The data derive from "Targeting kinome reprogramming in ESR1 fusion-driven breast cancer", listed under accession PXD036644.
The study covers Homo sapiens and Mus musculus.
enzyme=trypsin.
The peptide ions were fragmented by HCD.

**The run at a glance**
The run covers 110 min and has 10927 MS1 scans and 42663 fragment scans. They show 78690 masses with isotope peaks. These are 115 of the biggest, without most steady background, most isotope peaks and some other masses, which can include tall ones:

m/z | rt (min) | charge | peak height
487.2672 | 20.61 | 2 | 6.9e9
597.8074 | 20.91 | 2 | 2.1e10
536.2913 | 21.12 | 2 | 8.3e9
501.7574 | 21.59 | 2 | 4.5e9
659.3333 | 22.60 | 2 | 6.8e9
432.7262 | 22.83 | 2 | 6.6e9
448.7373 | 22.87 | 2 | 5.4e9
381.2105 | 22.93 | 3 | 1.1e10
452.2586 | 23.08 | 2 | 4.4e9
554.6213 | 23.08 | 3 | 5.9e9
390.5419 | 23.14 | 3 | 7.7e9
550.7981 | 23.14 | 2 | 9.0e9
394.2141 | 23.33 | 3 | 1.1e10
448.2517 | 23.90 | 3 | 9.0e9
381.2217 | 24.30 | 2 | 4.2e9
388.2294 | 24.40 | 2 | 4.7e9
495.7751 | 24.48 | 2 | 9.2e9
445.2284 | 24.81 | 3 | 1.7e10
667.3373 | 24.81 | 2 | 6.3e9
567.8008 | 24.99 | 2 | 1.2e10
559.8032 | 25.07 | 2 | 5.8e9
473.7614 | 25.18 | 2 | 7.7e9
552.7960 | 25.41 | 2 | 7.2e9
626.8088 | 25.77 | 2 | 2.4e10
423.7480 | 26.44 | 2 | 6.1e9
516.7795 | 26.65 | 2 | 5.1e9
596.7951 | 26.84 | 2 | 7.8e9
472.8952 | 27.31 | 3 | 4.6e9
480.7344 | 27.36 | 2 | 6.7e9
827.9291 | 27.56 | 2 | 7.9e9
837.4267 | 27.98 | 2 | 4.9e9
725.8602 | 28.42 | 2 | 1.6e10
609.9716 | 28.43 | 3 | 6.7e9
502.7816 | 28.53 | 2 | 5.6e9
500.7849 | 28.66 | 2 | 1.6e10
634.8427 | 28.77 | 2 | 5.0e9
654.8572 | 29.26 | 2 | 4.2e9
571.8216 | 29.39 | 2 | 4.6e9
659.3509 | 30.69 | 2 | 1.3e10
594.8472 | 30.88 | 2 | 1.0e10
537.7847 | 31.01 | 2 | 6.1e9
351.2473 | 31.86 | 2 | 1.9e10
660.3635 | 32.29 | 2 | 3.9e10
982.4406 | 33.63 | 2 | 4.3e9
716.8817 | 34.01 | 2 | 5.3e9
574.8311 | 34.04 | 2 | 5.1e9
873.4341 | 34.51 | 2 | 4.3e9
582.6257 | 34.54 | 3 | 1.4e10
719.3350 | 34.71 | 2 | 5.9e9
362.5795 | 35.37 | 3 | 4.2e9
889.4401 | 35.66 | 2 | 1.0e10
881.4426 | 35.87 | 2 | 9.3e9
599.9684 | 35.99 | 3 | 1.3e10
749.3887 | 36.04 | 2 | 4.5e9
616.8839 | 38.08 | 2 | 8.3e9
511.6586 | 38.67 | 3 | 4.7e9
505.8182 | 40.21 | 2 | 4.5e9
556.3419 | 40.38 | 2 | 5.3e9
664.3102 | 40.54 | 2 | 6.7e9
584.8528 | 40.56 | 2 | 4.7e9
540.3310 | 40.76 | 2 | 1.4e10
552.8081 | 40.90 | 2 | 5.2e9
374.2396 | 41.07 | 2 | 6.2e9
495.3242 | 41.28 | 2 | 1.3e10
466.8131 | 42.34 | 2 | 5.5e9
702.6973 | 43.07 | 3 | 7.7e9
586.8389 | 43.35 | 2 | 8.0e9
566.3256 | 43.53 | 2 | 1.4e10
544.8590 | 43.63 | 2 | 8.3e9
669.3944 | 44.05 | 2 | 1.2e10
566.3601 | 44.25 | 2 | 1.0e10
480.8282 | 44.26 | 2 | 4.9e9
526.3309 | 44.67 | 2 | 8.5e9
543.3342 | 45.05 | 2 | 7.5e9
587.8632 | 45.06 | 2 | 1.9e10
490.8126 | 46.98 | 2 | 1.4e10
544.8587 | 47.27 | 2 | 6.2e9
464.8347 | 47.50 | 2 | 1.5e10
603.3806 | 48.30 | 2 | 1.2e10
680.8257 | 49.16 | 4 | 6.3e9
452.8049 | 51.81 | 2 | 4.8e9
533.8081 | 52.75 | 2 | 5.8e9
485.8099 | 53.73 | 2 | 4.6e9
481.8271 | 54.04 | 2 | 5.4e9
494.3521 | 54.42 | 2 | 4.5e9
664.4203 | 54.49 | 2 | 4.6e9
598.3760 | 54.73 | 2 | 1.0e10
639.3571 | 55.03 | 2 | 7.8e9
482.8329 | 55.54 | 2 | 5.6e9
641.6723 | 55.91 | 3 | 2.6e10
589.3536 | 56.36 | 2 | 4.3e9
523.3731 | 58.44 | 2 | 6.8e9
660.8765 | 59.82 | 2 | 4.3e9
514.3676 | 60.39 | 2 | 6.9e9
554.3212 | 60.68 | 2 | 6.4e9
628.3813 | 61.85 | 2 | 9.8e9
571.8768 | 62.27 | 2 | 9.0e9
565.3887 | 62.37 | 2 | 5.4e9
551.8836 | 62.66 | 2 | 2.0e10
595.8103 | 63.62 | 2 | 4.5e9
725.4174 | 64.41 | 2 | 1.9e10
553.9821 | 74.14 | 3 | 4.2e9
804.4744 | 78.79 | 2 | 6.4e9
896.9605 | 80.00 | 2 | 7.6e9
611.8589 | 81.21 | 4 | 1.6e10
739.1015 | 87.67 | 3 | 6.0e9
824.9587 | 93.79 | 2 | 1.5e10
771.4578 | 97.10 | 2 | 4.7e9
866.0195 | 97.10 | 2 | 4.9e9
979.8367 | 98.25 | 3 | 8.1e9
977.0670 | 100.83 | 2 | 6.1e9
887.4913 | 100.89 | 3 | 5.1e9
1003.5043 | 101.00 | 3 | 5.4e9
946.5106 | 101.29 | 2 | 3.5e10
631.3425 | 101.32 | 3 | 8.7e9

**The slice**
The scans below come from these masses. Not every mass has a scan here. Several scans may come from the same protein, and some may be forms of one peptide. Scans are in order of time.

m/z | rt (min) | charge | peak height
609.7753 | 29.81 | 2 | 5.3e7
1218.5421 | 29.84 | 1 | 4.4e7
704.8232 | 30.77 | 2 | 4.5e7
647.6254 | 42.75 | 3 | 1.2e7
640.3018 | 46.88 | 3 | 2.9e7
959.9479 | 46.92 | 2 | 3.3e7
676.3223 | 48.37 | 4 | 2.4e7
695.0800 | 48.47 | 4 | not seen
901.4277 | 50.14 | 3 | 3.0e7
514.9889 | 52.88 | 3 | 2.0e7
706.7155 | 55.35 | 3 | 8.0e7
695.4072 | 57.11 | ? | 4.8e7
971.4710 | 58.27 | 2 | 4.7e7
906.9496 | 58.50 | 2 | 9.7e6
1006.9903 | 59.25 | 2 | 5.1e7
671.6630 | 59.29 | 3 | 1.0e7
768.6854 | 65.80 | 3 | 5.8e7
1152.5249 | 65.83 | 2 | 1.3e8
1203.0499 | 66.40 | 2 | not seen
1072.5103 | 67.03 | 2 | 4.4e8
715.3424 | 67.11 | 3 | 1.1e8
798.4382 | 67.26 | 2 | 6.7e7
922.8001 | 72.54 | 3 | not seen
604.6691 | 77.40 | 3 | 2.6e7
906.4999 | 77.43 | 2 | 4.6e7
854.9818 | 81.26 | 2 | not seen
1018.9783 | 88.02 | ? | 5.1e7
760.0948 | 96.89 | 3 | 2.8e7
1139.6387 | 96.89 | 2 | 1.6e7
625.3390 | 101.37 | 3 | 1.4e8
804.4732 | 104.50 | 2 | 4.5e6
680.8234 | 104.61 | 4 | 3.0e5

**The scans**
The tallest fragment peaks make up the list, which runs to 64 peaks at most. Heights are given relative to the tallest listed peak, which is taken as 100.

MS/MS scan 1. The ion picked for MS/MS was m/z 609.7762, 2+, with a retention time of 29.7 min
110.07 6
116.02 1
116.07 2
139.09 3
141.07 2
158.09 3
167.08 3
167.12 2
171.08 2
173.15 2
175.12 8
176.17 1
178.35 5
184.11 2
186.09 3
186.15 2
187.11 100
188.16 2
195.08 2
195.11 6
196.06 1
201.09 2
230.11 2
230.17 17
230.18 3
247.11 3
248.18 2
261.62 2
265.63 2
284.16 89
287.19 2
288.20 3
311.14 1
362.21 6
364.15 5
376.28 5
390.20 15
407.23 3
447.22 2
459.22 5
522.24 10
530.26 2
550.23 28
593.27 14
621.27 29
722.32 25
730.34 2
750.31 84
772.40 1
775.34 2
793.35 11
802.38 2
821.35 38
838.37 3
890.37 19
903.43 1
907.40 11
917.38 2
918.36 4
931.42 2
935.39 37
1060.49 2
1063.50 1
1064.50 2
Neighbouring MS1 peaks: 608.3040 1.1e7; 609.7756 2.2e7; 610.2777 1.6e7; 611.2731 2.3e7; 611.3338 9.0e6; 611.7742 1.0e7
ID: (+229.16)-C(+57.02)C(+57.02)AEANPPA
Estimated confidence: 0.99
Fragment annotation:
  187.11 y2
  284.16 y3
  390.20 b1
  550.23 b2
  621.27 b3
  750.31 b4
  821.35 b5
  935.39 b6
  917.38 b6-H2O
  918.36 b6-NH3
  362.21 a1
  522.24 a2
  593.27 a3
  722.32 a4
  793.35 a5
  907.40 a6
  158.09 int AN-CO
  167.12 int PP-CO
  186.09 int AN
  195.11 int PP
  201.09 int AE
  230.17 whole tag

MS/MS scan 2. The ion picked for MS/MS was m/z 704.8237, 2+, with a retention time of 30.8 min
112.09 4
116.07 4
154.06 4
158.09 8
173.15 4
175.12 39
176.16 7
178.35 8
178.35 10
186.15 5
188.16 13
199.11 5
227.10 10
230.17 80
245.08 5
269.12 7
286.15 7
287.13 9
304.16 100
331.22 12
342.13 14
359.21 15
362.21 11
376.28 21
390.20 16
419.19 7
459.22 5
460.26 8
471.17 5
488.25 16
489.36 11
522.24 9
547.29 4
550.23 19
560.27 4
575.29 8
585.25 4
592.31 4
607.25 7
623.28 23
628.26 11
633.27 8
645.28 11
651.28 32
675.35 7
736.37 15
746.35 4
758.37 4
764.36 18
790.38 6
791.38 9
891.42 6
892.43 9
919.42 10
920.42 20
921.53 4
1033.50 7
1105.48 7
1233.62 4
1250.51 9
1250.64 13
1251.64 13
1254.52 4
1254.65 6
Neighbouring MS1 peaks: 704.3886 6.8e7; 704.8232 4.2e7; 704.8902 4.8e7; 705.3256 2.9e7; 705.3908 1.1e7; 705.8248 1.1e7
ID: (+229.16)-C(+57.02)C(+57.02)TLPEDQ(+0.98)R
Estimated confidence: 0.99
Fragment annotation:
  175.12 y1
  304.16 y2
  419.19 y3
  645.28 y5
  758.37 y6
  390.20 b1
  550.23 b2
  651.28 b3
  764.36 b4
  1105.48 b7
  158.09 y1-NH3
  286.15 y2-H2O
  287.13 y2-NH3
  628.26 y5-NH3
  633.27 b3-H2O
  746.35 b4-H2O
  362.21 a1
  522.24 a2
  623.28 a3
  736.37 a4
  199.11 int PE-CO
  227.10 int PE
  245.08 int ED
  342.13 int PED
  471.17 int PEDQ(+0.98)
  112.09 R-NH3 immonium
  230.17 whole tag

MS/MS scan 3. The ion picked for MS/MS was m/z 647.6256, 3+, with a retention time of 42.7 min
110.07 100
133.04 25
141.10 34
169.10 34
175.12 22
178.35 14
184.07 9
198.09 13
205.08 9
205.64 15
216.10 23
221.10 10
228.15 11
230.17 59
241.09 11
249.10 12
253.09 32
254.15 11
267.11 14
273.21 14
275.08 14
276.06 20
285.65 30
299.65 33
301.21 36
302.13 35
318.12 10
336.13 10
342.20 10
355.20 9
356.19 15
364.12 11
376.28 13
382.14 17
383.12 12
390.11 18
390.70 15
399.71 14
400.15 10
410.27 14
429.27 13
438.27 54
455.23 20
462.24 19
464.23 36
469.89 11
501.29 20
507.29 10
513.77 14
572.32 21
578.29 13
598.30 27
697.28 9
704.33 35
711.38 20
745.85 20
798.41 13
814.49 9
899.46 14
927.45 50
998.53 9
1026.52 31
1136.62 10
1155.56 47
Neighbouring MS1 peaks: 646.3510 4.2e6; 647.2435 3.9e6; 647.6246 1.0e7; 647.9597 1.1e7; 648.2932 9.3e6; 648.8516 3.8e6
ID: (+229.16)-AHC(+57.02)LSEVEHDTMPAD
Estimated confidence: 0.99
Fragment annotation:
  205.08 y2
  302.13 y3
  301.21 b1
  438.27 b2
  598.30 b3
  299.65 b3++
  711.38 b4
  356.19 b4++
  798.41 b5
  399.71 b5++
  927.45 b6
  464.23 b6++
  1026.52 b7
  513.77 b7++
  1155.56 b8
  578.29 b8++
  704.33 b10++
  390.70 b5-H2O++
  455.23 b6-H2O++
  745.85 b11-H2O++
  273.21 a1
  410.27 a2
  899.46 a6
  998.53 a7
  141.10 int PA-CO
  169.10 int PA
  249.10 int EH-H2O
  253.09 int HD
  267.11 int EH
  364.12 int EHD-H2O
  382.14 int EHD
  110.07 H immonium
  133.04 C(cam) immonium
  230.17 whole tag

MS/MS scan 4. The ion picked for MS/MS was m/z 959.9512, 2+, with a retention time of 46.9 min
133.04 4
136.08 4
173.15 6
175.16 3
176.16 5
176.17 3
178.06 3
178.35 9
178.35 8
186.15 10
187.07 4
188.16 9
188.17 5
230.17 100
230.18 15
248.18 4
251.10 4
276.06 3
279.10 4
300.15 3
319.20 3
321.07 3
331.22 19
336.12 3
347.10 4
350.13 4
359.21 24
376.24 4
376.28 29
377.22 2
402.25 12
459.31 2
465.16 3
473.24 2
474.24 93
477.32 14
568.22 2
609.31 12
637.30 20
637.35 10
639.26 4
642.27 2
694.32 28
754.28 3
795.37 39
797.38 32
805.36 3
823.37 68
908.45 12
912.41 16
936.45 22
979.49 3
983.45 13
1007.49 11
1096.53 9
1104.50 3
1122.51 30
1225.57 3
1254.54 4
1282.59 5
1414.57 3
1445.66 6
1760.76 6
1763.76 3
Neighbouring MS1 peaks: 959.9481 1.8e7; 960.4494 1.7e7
ID: (+229.16)-EN(+0.98)YGELADC(+57.02)C(+57.02)TK(+229.16)
Estimated confidence: 0.99
Fragment annotation:
  376.28 y1
  477.32 y2
  637.35 y3
  797.38 y4
  912.41 y5
  983.45 y6
  1096.53 y7
  1225.57 y8
  1282.59 y9
  1445.66 y10
  359.21 b1
  474.24 b2
  637.30 b3
  694.32 b4
  823.37 b5
  936.45 b6
  1007.49 b7
  1122.51 b8
  459.31 y2-H2O
  805.36 b5-H2O
  1104.50 b8-H2O
  331.22 a1
  609.31 a3
  795.37 a5
  908.45 a6
  979.49 a7
  187.07 int GE
  251.10 int N(+0.98)Y-CO
  276.06 int DC(+57.02)
  279.10 int N(+0.98)Y
  300.15 int GEL
  321.07 int C(+57.02)C(+57.02)
  336.12 int N(+0.98)YG
  347.10 int ADC(+57.02)
  350.13 int YGE
  465.16 int N(+0.98)YGE
  133.04 C(cam) immonium
  136.08 Y immonium
  230.17 whole tag

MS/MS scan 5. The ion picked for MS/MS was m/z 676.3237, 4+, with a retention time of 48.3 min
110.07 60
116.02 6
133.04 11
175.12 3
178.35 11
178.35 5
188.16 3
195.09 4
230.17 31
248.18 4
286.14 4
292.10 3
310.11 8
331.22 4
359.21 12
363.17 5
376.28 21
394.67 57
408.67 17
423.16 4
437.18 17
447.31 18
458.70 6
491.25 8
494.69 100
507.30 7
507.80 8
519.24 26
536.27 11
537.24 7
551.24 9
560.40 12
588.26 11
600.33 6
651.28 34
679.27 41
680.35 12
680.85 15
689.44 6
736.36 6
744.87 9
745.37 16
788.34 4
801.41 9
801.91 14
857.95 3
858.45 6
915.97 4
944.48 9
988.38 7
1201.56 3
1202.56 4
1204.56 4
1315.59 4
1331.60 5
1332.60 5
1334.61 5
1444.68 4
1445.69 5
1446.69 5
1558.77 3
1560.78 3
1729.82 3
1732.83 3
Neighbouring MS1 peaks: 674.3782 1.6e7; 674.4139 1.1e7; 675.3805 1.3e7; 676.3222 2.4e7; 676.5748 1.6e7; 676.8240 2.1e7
ID: (+229.16)-EC(+57.02)C(+57.02)HGDLLEC(+57.02)ADD(-18.01)RAELAK(+229.16)
Estimated confidence: 0.80
Alternatives: (+229.16)-EC(+57.02)C(+57.02)HGDLLEC(+57.02)AD(-18.01)DRAELAK(+229.16) (prob. 0.05)
The doubt is over which residue is modified.
Fragment annotation under the best match:
  376.28 y1
  447.31 y2
  560.40 y3
  689.44 y4
  507.30 y7++
  600.33 y9++
  680.35 y10++
  744.87 y11++
  801.41 y12++
  857.95 y13++
  359.21 b1
  519.24 b2
  679.27 b3
  408.67 b4++
  437.18 b5++
  988.38 b6
  494.69 b6++
  551.24 b7++
  331.22 a1
  491.25 a2
  651.28 a3
  195.09 int HG
  286.14 int GDL
  310.11 int HGD
  110.07 H immonium
  133.04 C(cam) immonium
  230.17 whole tag
  507.80 y7++ isotope
  680.85 y10++ isotope
  745.37 y11++ isotope
  801.91 y12++ isotope
  858.45 y13++ isotope

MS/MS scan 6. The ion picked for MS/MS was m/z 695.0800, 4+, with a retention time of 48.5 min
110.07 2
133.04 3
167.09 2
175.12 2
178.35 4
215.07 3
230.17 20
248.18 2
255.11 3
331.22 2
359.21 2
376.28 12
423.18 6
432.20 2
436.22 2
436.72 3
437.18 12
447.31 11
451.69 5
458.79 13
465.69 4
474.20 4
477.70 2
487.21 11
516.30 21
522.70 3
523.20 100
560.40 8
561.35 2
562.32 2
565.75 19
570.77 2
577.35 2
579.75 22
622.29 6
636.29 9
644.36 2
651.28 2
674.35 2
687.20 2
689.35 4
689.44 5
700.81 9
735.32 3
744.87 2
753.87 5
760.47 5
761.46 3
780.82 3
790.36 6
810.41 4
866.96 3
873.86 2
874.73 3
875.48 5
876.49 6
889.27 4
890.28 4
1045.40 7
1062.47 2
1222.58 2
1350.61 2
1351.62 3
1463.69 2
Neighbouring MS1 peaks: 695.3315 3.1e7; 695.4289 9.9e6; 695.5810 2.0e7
ID: (+229.16)-EC(+57.02)C(+57.02)H(+57.02)GDLLEC(+57.02)ADDRAELAK(+229.16)
Estimated confidence: 0.90
Fragment annotation:
  376.28 y1
  447.31 y2
  560.40 y3
  689.44 y4
  760.47 y5
  458.79 y6++
  516.30 y7++
  689.35 y10++
  753.87 y11++
  810.41 y12++
  866.96 y13++
  359.21 b1
  437.18 b4++
  465.69 b5++
  1045.40 b6
  523.20 b6++
  579.75 b7++
  636.29 b8++
  700.81 b9++
  780.82 b10++
  873.86 b12++
  744.87 y11-H2O++
  331.22 a1
  651.28 a3
  474.20 int LEC(+57.02)A
  110.07 H immonium
  133.04 C(cam) immonium
  230.17 whole tag

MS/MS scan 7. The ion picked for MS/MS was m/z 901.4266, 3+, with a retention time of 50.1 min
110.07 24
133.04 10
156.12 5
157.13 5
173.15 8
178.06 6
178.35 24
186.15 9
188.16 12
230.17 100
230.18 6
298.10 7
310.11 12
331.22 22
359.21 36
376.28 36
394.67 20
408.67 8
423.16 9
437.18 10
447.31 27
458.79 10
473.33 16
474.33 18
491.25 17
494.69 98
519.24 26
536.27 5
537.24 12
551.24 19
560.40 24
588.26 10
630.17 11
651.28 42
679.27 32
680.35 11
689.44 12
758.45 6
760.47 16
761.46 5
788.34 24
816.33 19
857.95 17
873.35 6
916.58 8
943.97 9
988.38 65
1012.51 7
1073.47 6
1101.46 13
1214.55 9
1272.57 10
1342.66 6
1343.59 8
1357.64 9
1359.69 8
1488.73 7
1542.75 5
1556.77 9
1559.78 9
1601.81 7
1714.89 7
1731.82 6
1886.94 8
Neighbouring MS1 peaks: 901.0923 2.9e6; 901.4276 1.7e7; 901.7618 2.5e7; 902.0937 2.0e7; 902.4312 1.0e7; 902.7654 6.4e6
ID: (+229.16)-EC(+57.02)C(+57.02)HGDLLEC(+57.02)AD(-18.01)DRAELAK(+229.16)
Estimated confidence: 0.45
Alternatives: (+229.16)-EC(+57.02)C(+57.02)HGDLLEC(+57.02)ADD(-18.01)RAELAK(+229.16) (prob. 0.45)
The doubt is over which residue is modified.
Fragment annotation under the best match:
  376.28 y1
  447.31 y2
  560.40 y3
  689.44 y4
  760.47 y5
  916.58 y6
  458.79 y6++
  1359.69 y10
  680.35 y10++
  1488.73 y11
  1601.81 y12
  1714.89 y13
  857.95 y13++
  1886.94 y15
  943.97 y15++
  1012.51 y16++
  359.21 b1
  519.24 b2
  679.27 b3
  816.33 b4
  408.67 b4++
  873.35 b5
  437.18 b5++
  988.38 b6
  494.69 b6++
  1101.46 b7
  551.24 b7++
  1214.55 b8
  1343.59 b9
  1342.66 y10-NH3
  331.22 a1
  491.25 a2
  651.28 a3
  788.34 a4
  1073.47 a7
  298.10 int C(+57.02)H
  310.11 int HGD
  110.07 H immonium
  133.04 C(cam) immonium
  230.17 whole tag

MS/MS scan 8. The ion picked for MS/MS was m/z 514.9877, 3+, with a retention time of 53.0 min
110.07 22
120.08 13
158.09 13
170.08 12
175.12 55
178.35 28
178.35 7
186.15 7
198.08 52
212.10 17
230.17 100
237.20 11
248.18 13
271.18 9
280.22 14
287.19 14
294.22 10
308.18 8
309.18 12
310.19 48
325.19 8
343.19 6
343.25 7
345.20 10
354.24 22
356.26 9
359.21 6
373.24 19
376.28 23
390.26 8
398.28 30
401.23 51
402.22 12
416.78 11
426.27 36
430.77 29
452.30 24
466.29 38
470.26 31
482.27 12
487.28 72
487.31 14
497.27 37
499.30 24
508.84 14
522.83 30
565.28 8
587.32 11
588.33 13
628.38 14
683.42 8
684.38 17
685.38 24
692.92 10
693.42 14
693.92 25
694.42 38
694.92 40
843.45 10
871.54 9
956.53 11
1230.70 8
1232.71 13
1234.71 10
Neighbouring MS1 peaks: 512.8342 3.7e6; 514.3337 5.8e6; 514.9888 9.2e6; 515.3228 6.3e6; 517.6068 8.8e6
ID: (+229.16)-K(+229.16)LC(+57.02)AIPNLR
Estimated confidence: 0.99
Fragment annotation:
  175.12 y1
  499.30 y4
  683.42 y6
  843.45 y7
  956.53 y8
  294.22 b1++
  430.77 b3++
  466.29 b4++
  522.83 b5++
  628.38 b7++
  158.09 y1-NH3
  271.18 y2-NH3
  482.27 y4-NH3
  470.26 y8-NH3++
  325.19 int IPN
  230.17 whole tag

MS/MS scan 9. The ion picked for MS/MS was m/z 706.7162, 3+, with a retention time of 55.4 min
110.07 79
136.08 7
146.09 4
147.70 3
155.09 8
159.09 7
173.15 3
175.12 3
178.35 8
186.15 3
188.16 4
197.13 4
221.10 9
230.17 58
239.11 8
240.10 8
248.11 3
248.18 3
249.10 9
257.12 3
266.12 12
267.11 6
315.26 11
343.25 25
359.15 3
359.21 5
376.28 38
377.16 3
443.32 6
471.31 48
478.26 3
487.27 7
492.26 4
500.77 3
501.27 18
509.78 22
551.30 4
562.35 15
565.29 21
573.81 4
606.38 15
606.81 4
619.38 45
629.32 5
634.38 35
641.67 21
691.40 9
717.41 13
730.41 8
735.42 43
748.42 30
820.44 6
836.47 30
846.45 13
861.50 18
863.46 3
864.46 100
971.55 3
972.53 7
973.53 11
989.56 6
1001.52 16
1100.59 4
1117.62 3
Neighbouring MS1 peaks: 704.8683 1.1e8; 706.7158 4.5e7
ID: (+229.16)-LQYTEHQQLEGWK(+229.16)
Estimated confidence: 0.99
Fragment annotation:
  376.28 y1
  562.35 y2
  619.38 y3
  748.42 y4
  861.50 y5
  989.56 y6
  1117.62 y7
  343.25 b1
  471.31 b2
  634.38 b3
  735.42 b4
  864.46 b5
  1001.52 b6
  501.27 b6++
  565.29 b7++
  629.32 b8++
  730.41 y4-H2O
  971.55 y6-H2O
  972.53 y6-NH3
  1100.59 y7-NH3
  717.41 b4-H2O
  846.45 b5-H2O
  492.26 b6-H2O++
  315.26 a1
  443.32 a2
  606.38 a3
  836.47 a5
  973.53 a6
  239.11 int EH-CO
  249.10 int EH-H2O
  257.12 int QQ
  266.12 int HQ
  267.11 int EH
  110.07 H immonium
  136.08 Y immonium
  159.09 W immonium
  230.17 whole tag

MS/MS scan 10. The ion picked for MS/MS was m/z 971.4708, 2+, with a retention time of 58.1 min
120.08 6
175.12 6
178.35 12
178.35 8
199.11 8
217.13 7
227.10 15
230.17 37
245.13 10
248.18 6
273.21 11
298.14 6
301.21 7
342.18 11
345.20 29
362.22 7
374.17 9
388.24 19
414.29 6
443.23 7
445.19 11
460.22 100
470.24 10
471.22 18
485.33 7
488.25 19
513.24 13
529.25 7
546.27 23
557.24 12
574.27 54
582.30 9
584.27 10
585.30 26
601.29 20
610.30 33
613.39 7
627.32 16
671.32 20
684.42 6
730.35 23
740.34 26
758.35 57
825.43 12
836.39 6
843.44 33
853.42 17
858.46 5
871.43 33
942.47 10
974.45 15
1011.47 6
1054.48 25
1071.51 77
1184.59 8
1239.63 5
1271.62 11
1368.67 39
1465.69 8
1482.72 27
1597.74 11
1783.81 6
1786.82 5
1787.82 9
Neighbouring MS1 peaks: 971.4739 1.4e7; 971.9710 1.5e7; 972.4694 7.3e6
ID: (+229.16)-DDNPSLPPFERPEAE
Estimated confidence: 0.99
Fragment annotation:
  445.19 y4
  601.29 y5
  974.45 y8
  1071.51 y9
  1184.59 y10
  1271.62 y11
  1368.67 y12
  1482.72 y13
  1597.74 y14
  345.20 b1
  460.22 b2
  574.27 b3
  671.32 b4
  758.35 b5
  871.43 b6
  584.27 y5-NH3
  1054.48 y9-NH3
  1465.69 y13-NH3
  557.24 b3-NH3
  740.34 b5-H2O
  853.42 b6-H2O
  546.27 a3
  730.35 a5
  843.44 a6
  199.11 int PE-CO
  217.13 int PF-CO
  227.10 int PE
  245.13 int PF
  298.14 int PEA
  342.18 int PPF
  374.17 int PFE
  471.22 int PPFE
  627.32 int PPFER
  120.08 F immonium
  230.17 whole tag

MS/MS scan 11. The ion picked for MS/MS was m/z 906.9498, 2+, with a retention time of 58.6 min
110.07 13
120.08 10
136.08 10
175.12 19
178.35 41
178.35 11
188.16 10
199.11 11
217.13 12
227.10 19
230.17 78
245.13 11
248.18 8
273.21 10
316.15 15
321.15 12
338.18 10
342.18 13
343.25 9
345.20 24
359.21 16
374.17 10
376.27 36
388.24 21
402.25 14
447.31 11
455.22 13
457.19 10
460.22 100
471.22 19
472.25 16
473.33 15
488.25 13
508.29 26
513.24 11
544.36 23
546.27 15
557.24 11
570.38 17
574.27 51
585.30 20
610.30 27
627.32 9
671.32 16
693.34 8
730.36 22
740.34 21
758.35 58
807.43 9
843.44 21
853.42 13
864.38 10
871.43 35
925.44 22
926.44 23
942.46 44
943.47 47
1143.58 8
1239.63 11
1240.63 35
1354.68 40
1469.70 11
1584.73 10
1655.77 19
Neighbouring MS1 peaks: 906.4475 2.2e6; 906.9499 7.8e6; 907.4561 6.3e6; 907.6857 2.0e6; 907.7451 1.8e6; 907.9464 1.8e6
Compared with scan 10, the neutral mass is about 129.04 Da lighter. Recurring here: that scan's b1, b2, b3, b4, b5 and b6. Shifted by that mass: that scan's y4 to 316.15 (y3 here), y5 to 472.25 (y4 here), y9 to 942.46 (y8 here), y12 to 1239.63 (y11 here).
ID: (+229.16)-DDNPSLPPFERPEA
Estimated confidence: 0.99
Fragment annotation:
  316.15 y3
  472.25 y4
  942.46 y8
  1239.63 y11
  345.20 b1
  460.22 b2
  574.27 b3
  671.32 b4
  758.35 b5
  871.43 b6
  455.22 y4-NH3
  730.36 y6-H2O
  925.44 y8-NH3
  557.24 b3-NH3
  740.34 b5-H2O
  853.42 b6-H2O
  546.27 a3
  843.44 a6
  342.18 int PPF
  374.17 int PFE
  471.22 int PPFE
  627.32 int PPFER
  120.08 F immonium
  230.17 whole tag
  926.44 y8-NH3 isotope
  943.47 y8 isotope

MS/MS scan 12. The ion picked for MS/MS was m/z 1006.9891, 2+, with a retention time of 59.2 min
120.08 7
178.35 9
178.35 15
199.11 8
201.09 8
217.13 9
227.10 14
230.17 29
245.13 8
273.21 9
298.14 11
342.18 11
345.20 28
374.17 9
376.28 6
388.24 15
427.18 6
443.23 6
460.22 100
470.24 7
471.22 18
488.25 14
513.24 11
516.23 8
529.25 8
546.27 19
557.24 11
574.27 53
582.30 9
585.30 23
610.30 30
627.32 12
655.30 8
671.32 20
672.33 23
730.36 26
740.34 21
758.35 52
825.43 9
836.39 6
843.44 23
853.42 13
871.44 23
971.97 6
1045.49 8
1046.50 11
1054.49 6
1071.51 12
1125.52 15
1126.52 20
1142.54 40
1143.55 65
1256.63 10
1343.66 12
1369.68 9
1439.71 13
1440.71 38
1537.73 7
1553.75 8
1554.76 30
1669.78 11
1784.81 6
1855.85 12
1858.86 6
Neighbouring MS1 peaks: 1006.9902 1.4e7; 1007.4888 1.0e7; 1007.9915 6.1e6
Against scan 10, this peptide measures about 71.04 Da heavier. The peaks in common include that scan's b1, b2, b3, b4, b5 and b6. Shifted by that mass: that scan's y4 to 516.23 (y5 here), y5 to 672.33 (y6 here), y8 to 1045.49 (y9 here), y9 to 1142.54 (y10 here), y12 to 1439.71 (y13 here).
ID: (+229.16)-DDNPSLPPFERPEAEA
Estimated confidence: 0.99
Fragment annotation:
  516.23 y5
  672.33 y6
  1045.49 y9
  1142.54 y10
  1439.71 y13
  1553.75 y14
  345.20 b1
  460.22 b2
  574.27 b3
  671.32 b4
  758.35 b5
  871.44 b6
  201.09 y2-H2O
  655.30 y6-NH3
  1125.52 y10-NH3
  557.24 b3-NH3
  740.34 b5-H2O
  853.42 b6-H2O
  546.27 a3
  730.36 a5
  843.44 a6
  199.11 int PE-CO
  217.13 int PF-CO
  227.10 int PE
  245.13 int PF
  298.14 int PEA
  342.18 int PPF
  374.17 int PFE
  427.18 int PEAE
  471.22 int PPFE
  627.32 int PPFER
  120.08 F immonium
  230.17 whole tag
  1126.52 y10-NH3 isotope

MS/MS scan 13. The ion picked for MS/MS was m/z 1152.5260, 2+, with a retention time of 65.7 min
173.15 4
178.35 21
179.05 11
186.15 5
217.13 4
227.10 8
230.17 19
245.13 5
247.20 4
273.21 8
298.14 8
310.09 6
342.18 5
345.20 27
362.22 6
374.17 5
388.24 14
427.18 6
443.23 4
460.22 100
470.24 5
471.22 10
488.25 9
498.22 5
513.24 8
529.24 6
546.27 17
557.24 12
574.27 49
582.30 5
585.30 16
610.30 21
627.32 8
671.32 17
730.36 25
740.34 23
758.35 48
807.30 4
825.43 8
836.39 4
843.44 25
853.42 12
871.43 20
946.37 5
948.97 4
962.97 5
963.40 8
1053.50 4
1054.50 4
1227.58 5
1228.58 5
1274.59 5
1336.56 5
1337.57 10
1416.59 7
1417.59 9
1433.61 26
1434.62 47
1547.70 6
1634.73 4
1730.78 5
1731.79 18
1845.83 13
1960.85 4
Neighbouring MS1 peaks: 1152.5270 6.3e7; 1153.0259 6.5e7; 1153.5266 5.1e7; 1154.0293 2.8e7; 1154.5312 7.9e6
Relative to scan 12, the neutral mass is about 291.07 Da heavier. The peaks in common include that scan's b1, b2, b3, b4, b5 and b6. Moved by the same mass: scan 12's y5 to 807.30 (y7 here), y6 to 963.40 (y8 here), y9 to 1336.56 (y11 here), y10 to 1433.61 (y12 here), y13 to 1730.78 (y15 here).
ID: (+229.16)-DDNPSLPPFERPEAEAMC(+57.02)
Estimated confidence: 0.99
Fragment annotation:
  179.05 y1
  310.09 y2
  807.30 y7
  963.40 y8
  1336.56 y11
  1433.61 y12
  1730.78 y15
  345.20 b1
  460.22 b2
  574.27 b3
  671.32 b4
  758.35 b5
  871.43 b6
  946.37 y8-NH3
  1416.59 y12-NH3
  557.24 b3-NH3
  740.34 b5-H2O
  853.42 b6-H2O
  1054.50 b17-H2O++
  546.27 a3
  730.36 a5
  843.44 a6
  217.13 int PF-CO
  227.10 int PE
  245.13 int PF
  298.14 int PEA
  342.18 int PPF
  374.17 int PFE
  427.18 int PEAE
  471.22 int PPFE
  498.22 int PEAEA
  627.32 int PPFER
  230.17 whole tag
  1417.59 y12-NH3 isotope

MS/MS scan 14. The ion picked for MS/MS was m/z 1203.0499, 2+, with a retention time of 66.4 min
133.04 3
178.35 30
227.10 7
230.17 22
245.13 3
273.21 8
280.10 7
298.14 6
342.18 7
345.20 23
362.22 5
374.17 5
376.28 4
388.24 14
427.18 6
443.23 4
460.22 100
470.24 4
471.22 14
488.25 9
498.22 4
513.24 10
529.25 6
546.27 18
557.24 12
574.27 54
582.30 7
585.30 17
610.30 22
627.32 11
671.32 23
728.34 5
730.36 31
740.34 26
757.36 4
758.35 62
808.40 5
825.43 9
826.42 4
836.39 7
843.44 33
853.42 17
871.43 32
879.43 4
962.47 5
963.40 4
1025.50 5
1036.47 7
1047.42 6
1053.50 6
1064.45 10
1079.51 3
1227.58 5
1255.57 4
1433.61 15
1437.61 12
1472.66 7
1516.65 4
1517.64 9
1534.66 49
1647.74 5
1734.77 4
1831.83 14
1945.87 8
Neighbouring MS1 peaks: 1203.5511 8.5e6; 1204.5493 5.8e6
Relative to scan 13, this peptide measures about 101.05 Da heavier. Shared peaks include that scan's b1, b2, b3, b4, b5 and b6. Moved by the same mass: scan 13's y1 to 280.10 (y2 here), y8 to 1064.45 (y9 here), y11 to 1437.61 (y12 here), y12 to 1534.66 (y13 here), y15 to 1831.83 (y16 here).
ID: (+229.16)-DDNPSLPPFERPEAEAMC(+57.02)T
Estimated confidence: 0.99
Fragment annotation:
  280.10 y2
  1064.45 y9
  1437.61 y12
  1534.66 y13
  1647.74 y14
  1734.77 y15
  1831.83 y16
  1945.87 y17
  345.20 b1
  460.22 b2
  574.27 b3
  671.32 b4
  758.35 b5
  871.43 b6
  962.47 b15++
  1047.42 y9-NH3
  1516.65 y13-H2O
  1517.64 y13-NH3
  557.24 b3-NH3
  740.34 b5-H2O
  853.42 b6-H2O
  546.27 a3
  730.36 a5
  843.44 a6
  227.10 int PE
  245.13 int PF
  298.14 int PEA
  342.18 int PPF
  374.17 int PFE
  427.18 int PEAE
  471.22 int PPFE
  498.22 int PEAEA
  627.32 int PPFER
  133.04 C(cam) immonium
  230.17 whole tag

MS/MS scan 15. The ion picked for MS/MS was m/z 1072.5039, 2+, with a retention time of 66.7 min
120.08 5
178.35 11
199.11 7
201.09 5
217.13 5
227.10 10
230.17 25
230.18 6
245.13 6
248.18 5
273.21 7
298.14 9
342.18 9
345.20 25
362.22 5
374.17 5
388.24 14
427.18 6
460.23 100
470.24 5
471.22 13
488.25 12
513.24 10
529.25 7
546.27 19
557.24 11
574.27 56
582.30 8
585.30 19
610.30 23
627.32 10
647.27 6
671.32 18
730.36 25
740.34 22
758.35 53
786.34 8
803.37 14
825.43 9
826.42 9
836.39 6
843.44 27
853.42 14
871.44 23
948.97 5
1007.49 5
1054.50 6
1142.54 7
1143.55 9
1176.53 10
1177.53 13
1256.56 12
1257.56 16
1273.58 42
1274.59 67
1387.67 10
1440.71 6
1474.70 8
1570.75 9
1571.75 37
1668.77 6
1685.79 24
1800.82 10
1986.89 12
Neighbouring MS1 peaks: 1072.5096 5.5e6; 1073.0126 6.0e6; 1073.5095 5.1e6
Relative to scan 12, this peptide measures about 131.03 Da heavier. Recurring here: that scan's b1, b2, b3, b4, b5 and b6. Moved by the same mass: scan 12's y5 to 647.27 (y6 here), y6 to 803.37 (y7 here), y9 to 1176.53 (y10 here), y10 to 1273.58 (y11 here), y13 to 1570.75 (y14 here).
ID: (+229.16)-DDNPSLPPFERPEAEAM
Estimated confidence: 0.99
Fragment annotation:
  647.27 y6
  803.37 y7
  1176.53 y10
  1273.58 y11
  1570.75 y14
  345.20 b1
  460.23 b2
  574.27 b3
  671.32 b4
  758.35 b5
  871.44 b6
  786.34 y7-NH3
  1256.56 y11-NH3
  557.24 b3-NH3
  740.34 b5-H2O
  853.42 b6-H2O
  546.27 a3
  730.36 a5
  843.44 a6
  199.11 int PE-CO
  201.09 int EA
  217.13 int PF-CO
  227.10 int PE
  245.13 int PF
  298.14 int PEA
  342.18 int PPF
  374.17 int PFE
  427.18 int PEAE
  471.22 int PPFE
  627.32 int PPFER
  120.08 F immonium
  230.17 whole tag
  1177.53 y10 isotope
  1257.56 y11-NH3 isotope

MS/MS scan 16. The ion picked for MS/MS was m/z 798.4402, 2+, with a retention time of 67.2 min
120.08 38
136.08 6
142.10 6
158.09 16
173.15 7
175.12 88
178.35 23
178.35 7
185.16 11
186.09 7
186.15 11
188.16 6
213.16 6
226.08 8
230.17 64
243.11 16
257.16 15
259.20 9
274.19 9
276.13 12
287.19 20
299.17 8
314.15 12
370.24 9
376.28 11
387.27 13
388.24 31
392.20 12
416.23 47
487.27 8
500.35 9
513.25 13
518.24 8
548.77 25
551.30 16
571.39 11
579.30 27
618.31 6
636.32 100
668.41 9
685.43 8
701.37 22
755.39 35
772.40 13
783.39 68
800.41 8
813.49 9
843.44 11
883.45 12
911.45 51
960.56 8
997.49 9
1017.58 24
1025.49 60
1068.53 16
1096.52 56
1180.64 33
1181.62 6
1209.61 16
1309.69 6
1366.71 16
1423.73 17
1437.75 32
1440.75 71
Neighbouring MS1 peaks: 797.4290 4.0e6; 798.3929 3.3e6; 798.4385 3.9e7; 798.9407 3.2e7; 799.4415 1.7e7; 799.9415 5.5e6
ID: (+229.16)-GEYGFQNAILVR
Estimated confidence: 0.50
Alternatives: (+229.16)-GEYGFQNALIVR (prob. 0.50)
The I/L forms fit the peaks equally well.
Fragment annotation under the best match:
  175.12 y1
  274.19 y2
  387.27 y3
  500.35 y4
  571.39 y5
  685.43 y6
  813.49 y7
  960.56 y8
  1017.58 y9
  1180.64 y10
  1309.69 y11
  287.19 b1
  416.23 b2
  579.30 b3
  636.32 b4
  783.39 b5
  911.45 b6
  1025.49 b7
  1096.52 b8
  1209.61 b9
  158.09 y1-NH3
  257.16 y2-NH3
  370.24 y3-NH3
  668.41 y6-NH3
  618.31 b4-H2O
  259.20 a1
  388.24 a2
  551.30 a3
  755.39 a5
  883.45 a6
  997.49 a7
  1068.53 a8
  185.16 int LV-CO
  186.09 int NA
  213.16 int LV
  243.11 int QN
  276.13 int FQ
  299.17 int NAI
  314.15 int QNA
  120.08 F immonium
  136.08 Y immonium
  230.17 whole tag

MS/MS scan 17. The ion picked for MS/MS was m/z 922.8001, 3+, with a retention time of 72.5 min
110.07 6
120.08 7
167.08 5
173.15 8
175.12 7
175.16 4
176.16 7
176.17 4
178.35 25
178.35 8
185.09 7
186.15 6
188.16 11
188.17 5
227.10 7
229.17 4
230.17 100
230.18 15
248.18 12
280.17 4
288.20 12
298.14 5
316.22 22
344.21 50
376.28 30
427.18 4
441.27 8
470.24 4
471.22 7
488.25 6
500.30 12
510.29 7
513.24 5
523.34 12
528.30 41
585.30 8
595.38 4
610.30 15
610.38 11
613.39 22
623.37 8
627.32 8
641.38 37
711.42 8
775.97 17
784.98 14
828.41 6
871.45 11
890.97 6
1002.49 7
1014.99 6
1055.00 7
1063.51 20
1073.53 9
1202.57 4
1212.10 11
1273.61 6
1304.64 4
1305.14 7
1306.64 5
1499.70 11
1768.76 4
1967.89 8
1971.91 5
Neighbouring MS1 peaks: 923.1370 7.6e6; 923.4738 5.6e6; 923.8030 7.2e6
ID: (+229.16)-NPSLPPFERPEAEAMC(+57.02)TSFK(+229.16)
Estimated confidence: 0.99
Fragment annotation:
  376.28 y1
  523.34 y2
  610.38 y3
  711.42 y4
  871.45 y5
  1002.49 y6
  1073.53 y7
  1202.57 y8
  1273.61 y9
  1499.70 y11
  828.41 y12++
  1014.99 y15++
  1063.51 y16++
  1212.10 y19++
  344.21 b1
  441.27 b2
  528.30 b3
  641.38 b4
  1055.00 y16-NH3++
  510.29 b3-H2O
  623.37 b4-H2O
  316.22 a1
  500.30 a3
  613.39 a4
  167.08 int PS-H2O
  185.09 int PS
  227.10 int PE
  298.14 int PEA
  427.18 int PEAE
  471.22 int PPFE
  627.32 int PPFER
  120.08 F immonium
  230.17 whole tag

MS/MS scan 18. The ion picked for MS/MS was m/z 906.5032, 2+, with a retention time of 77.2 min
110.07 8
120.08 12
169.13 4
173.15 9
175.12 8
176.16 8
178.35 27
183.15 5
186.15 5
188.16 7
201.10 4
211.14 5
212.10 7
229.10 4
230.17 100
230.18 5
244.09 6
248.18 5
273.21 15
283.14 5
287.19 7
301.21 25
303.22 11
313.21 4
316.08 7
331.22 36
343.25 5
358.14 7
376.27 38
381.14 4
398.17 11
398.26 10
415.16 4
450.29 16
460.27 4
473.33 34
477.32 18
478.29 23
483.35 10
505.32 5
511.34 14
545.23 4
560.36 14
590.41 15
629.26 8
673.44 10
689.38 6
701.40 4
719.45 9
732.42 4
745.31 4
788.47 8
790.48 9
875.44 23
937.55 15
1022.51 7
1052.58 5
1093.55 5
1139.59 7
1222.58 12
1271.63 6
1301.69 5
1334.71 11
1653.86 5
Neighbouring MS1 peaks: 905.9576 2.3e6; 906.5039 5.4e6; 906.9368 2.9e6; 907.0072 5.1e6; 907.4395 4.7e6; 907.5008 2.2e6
ID: (+229.16)-TFPNADFAEITK(+229.16)
Estimated confidence: 0.99
Fragment annotation:
  376.27 y1
  477.32 y2
  590.41 y3
  719.45 y4
  790.48 y5
  937.55 y6
  1052.58 y7
  1334.71 y10
  331.22 b1
  478.29 b2
  689.38 b4
  875.44 b6
  1022.51 b7
  1093.55 b8
  1222.58 b9
  460.27 b2-H2O
  303.22 a1
  450.29 a2
  283.14 int PNA
  398.17 int PNAD
  545.23 int PNADF
  120.08 F immonium
  230.17 whole tag

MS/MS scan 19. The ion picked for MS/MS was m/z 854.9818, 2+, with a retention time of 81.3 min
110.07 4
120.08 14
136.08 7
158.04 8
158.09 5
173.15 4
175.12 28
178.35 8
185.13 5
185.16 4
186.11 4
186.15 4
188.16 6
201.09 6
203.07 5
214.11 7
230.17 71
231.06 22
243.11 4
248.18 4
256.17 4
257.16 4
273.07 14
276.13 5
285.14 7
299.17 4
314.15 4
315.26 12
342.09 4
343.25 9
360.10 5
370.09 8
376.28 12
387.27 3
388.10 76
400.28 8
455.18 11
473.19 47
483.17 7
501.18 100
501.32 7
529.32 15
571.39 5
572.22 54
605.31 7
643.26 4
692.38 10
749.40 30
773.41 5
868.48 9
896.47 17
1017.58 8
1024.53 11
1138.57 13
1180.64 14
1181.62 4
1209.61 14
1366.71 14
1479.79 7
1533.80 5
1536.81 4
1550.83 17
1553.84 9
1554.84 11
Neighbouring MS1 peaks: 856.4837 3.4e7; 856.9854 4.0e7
ID: (+229.16)-LGEYGFQNAILVR
Estimated confidence: 0.70
Alternatives: (+229.16)-LGEYGFQNALIVR (prob. 0.25)
The I/L forms fit the peaks equally well.
Fragment annotation under the best match:
  175.12 y1
  387.27 y3
  571.39 y5
  1017.58 y9
  1180.64 y10
  1366.71 y12
  343.25 b1
  400.28 b2
  529.32 b3
  692.38 b4
  749.40 b5
  896.47 b6
  1024.53 b7
  1138.57 b8
  1209.61 b9
  158.09 y1-NH3
  257.16 y2-NH3
  315.26 a1
  501.32 a3
  868.48 a6
  1181.62 a9
  299.17 int NAI
  314.15 int QNA
  120.08 F immonium
  136.08 Y immonium
  230.17 whole tag

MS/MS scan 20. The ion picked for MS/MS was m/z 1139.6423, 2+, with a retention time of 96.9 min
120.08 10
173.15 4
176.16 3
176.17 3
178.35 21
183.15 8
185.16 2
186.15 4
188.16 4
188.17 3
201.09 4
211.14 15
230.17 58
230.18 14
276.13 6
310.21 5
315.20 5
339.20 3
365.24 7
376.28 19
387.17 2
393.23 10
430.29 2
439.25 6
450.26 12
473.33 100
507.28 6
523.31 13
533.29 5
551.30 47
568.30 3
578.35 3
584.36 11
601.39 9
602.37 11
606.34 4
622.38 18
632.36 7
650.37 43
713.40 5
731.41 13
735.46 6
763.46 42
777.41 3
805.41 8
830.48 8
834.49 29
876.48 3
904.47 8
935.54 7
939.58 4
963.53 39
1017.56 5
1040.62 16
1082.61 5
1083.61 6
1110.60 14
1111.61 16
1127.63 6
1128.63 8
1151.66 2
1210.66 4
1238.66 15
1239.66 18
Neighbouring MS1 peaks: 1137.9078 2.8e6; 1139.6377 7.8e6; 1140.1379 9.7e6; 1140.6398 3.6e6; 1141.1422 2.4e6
ID: (+229.16)-YGTVLAEFQPLVEEPK(+229.16)
Estimated confidence: 0.99
Fragment annotation:
  376.28 y1
  473.33 y2
  602.37 y3
  731.41 y4
  830.48 y5
  1040.62 y7
  393.23 b1
  450.26 b2
  551.30 b3
  650.37 b4
  763.46 b5
  834.49 b6
  963.53 b7
  1110.60 b8
  1238.66 b9
  584.36 y3-H2O
  713.40 y4-H2O
  533.29 b3-H2O
  632.36 b4-H2O
  365.24 a1
  523.31 a3
  622.38 a4
  735.46 a5
  935.54 a7
  1082.61 a8
  1210.66 a9
  183.15 int PL-CO
  201.09 int AE
  211.14 int PL
  276.13 int FQ
  310.21 int PLV
  339.20 int QPL
  439.25 int PLVE
  568.30 int PLVEE
  120.08 F immonium
  230.17 whole tag
  1083.61 a8 isotope
  1111.61 b8 isotope
  1239.66 b9 isotope

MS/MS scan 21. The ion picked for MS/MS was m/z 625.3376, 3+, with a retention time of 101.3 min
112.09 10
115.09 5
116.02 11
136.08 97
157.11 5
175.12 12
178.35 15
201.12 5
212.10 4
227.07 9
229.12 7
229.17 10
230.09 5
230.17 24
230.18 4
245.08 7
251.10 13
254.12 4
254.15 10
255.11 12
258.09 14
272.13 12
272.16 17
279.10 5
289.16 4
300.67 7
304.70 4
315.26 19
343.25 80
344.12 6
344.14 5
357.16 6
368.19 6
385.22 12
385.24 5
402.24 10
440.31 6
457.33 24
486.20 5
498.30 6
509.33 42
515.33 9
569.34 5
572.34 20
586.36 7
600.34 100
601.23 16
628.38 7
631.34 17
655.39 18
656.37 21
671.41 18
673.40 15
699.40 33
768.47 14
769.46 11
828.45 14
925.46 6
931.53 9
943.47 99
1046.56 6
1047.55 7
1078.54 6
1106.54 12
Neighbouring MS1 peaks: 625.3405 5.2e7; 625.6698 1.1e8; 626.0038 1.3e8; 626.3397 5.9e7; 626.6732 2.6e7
ID: (+229.16)-LPC(+57.02)VEDYLS(-18.01)AILNR
Estimated confidence: 0.70
Fragment annotation:
  175.12 y1
  289.16 y2
  402.24 y3
  515.33 y4
  586.36 y5
  655.39 y6
  768.47 y7
  931.53 y8
  1046.56 y9
  343.25 b1
  440.31 b2
  600.34 b3
  699.40 b4
  828.45 b5
  943.47 b6
  1106.54 b7
  157.11 y1-H2O
  272.13 y2-NH3
  385.22 y3-NH3
  498.30 y4-NH3
  569.34 y5-NH3
  925.46 b6-H2O
  315.26 a1
  572.34 a3
  671.41 a4
  1078.54 a7
  201.12 int VE-CO
  227.07 int ED-H2O
  229.12 int VE
  230.09 int PC(+57.02)-CO
  245.08 int ED
  251.10 int DY-CO
  254.15 int LS(-18.01)A
  258.09 int PC(+57.02)
  279.10 int DY
  344.14 int VED
  357.16 int PC(+57.02)V
  486.20 int PC(+57.02)VE
  601.23 int PC(+57.02)VED
  112.09 R-NH3 immonium
  136.08 Y immonium
  230.17 whole tag
  1047.55 y9 isotope

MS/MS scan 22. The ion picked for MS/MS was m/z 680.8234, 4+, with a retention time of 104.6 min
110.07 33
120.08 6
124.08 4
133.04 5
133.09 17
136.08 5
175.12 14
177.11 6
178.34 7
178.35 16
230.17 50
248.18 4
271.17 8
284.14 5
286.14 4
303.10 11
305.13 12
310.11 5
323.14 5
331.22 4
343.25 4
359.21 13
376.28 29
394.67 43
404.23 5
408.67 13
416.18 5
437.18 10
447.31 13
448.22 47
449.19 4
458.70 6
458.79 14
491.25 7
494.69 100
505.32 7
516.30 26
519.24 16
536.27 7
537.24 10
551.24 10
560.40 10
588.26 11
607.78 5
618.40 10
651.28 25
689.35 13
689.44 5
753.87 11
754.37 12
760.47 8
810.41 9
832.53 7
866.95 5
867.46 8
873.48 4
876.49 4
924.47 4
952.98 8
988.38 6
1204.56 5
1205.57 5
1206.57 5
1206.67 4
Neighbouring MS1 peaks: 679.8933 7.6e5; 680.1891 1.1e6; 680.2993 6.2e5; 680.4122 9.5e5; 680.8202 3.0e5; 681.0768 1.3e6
Compared with scan 6, this peptide measures about 57.03 Da lighter. The peaks in common include that scan's y4, y5, y6++, y7++, y10++, y11++, y12++ and y13++. Shifted by that mass, divided by the ion's charge: scan 6's b4++ to 408.67, b5++ to 437.18, b6 to 988.38, b6++ to 494.69, b7++ to 551.24.
ID: (+229.16)-EC(+57.02)C(+57.02)HGDLLEC(+57.02)ADDRAELAK(+229.16)
Estimated confidence: 0.99
Fragment annotation:
  376.28 y1
  447.31 y2
  560.40 y3
  689.44 y4
  760.47 y5
  458.79 y6++
  516.30 y7++
  689.35 y10++
  753.87 y11++
  810.41 y12++
  866.95 y13++
  924.47 y14++
  952.98 y15++
  359.21 b1
  519.24 b2
  408.67 b4++
  437.18 b5++
  988.38 b6
  494.69 b6++
  551.24 b7++
  607.78 b8++
  331.22 a1
  491.25 a2
  651.28 a3
  286.14 int GDL
  310.11 int HGD
  110.07 H immonium
  133.04 C(cam) immonium
  230.17 whole tag
  754.37 y11++ isotope
  867.46 y13++ isotope

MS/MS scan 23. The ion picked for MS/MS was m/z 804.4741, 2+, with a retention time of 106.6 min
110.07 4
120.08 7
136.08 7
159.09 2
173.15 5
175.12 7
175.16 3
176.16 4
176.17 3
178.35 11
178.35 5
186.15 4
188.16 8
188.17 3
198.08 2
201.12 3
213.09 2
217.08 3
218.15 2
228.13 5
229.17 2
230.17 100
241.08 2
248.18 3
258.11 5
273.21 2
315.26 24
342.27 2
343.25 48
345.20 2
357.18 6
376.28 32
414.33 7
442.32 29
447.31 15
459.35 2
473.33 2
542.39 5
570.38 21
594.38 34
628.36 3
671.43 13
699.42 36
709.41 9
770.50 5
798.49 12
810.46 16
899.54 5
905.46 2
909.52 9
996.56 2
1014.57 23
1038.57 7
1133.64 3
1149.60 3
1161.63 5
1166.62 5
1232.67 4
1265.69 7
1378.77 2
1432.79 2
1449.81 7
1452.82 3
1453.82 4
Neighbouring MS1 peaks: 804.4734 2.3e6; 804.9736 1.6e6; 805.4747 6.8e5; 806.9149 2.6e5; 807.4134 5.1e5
ID: (+229.16)-LVQEVTDFAK(+229.16)
Estimated confidence: 0.99
Fragment annotation:
  376.28 y1
  447.31 y2
  594.38 y3
  709.41 y4
  810.46 y5
  909.52 y6
  1038.57 y7
  1166.62 y8
  1265.69 y9
  343.25 b1
  442.32 b2
  570.38 b3
  699.42 b4
  798.49 b5
  899.54 b6
  1014.57 b7
  1161.63 b8
  1232.67 b9
  1149.60 y8-NH3
  996.56 b7-H2O
  315.26 a1
  414.33 a2
  542.39 a3
  671.43 a4
  770.50 a5
  1133.64 a8
  201.12 int VT
  217.08 int TD
  228.13 int VQ
  258.11 int QE
  357.18 int VQE
  120.08 F immonium
  230.17 whole tag

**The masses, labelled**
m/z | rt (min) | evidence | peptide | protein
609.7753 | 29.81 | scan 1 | (+229.16)-C(+57.02)C(+57.02)AEANPPA | Alb
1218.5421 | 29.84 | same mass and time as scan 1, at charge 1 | (+229.16)-C(+57.02)C(+57.02)AEANPPA | Alb
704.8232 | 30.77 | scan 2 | (+229.16)-C(+57.02)C(+57.02)TLPEDQ(+0.98)R | Alb
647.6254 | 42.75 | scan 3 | (+229.16)-AHC(+57.02)LSEVEHDTMPAD | Alb
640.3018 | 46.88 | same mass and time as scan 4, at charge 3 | (+229.16)-EN(+0.98)YGELADC(+57.02)C(+57.02)TK(+229.16) | Alb
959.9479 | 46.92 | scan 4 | (+229.16)-EN(+0.98)YGELADC(+57.02)C(+57.02)TK(+229.16) | Alb
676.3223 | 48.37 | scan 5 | (+229.16)-EC(+57.02)C(+57.02)HGDLLEC(+57.02)ADD(-18.01)RAELAK(+229.16) (site uncertain) | Alb
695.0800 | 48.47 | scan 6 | (+229.16)-EC(+57.02)C(+57.02)H(+57.02)GDLLEC(+57.02)ADDRAELAK(+229.16) | Alb
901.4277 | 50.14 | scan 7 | (+229.16)-EC(+57.02)C(+57.02)HGDLLEC(+57.02)AD(-18.01)DRAELAK(+229.16) (site uncertain) | Alb
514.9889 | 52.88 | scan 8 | (+229.16)-K(+229.16)LC(+57.02)AIPNLR | Alb
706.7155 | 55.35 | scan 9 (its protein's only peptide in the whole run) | (+229.16)-LQYTEHQQLEGWK(+229.16) | UBP1 (rests on one peptide)
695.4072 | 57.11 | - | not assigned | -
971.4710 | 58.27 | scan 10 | (+229.16)-DDNPSLPPFERPEAE | Alb
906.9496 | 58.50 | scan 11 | (+229.16)-DDNPSLPPFERPEA | Alb
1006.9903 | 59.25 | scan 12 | (+229.16)-DDNPSLPPFERPEAEA | Alb
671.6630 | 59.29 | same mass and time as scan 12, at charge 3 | (+229.16)-DDNPSLPPFERPEAEA | Alb
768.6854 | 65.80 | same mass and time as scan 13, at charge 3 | (+229.16)-DDNPSLPPFERPEAEAMC(+57.02) | Alb
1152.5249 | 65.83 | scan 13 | (+229.16)-DDNPSLPPFERPEAEAMC(+57.02) | Alb
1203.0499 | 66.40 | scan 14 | (+229.16)-DDNPSLPPFERPEAEAMC(+57.02)T | Alb
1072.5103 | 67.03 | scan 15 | (+229.16)-DDNPSLPPFERPEAEAM | Alb
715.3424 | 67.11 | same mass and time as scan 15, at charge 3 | (+229.16)-DDNPSLPPFERPEAEAM | Alb
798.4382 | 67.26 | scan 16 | (+229.16)-GEYGFQNAILVR (I or L uncertain) | Alb
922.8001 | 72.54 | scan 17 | (+229.16)-NPSLPPFERPEAEAMC(+57.02)TSFK(+229.16) | Alb
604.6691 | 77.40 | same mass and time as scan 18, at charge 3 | (+229.16)-TFPNADFAEITK(+229.16) | Alb
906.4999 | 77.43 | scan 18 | (+229.16)-TFPNADFAEITK(+229.16) | Alb
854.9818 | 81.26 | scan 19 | (+229.16)-LGEYGFQNAILVR (I or L uncertain) | Alb
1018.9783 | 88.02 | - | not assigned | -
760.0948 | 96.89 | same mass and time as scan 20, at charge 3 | (+229.16)-YGTVLAEFQPLVEEPK(+229.16) | Alb
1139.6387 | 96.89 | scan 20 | (+229.16)-YGTVLAEFQPLVEEPK(+229.16) | Alb
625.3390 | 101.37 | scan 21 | (+229.16)-LPC(+57.02)VEDYLS(-18.01)AILNR (uncertain) | Alb, if the peptide is right
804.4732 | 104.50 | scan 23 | (+229.16)-LVQEVTDFAK(+229.16) | Alb
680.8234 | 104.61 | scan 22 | (+229.16)-EC(+57.02)C(+57.02)HGDLLEC(+57.02)ADDRAELAK(+229.16) | Alb

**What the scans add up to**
- Scans 1, 2, 3, 4, 5, 6, 7, 8, 10, 11, 12, 13, 14, 15, 16, 17, 18, 19, 20, 22 and 23: 18 peptides of Albumin (Alb, P07724, Mus musculus). These scans cover residues 66-75, 97-117, 131-152, 246-257, 268-286, 311-325, 384-392, 394-409, 422-434 and 461-469 of its 608 residues. Scan 21 may belong here too.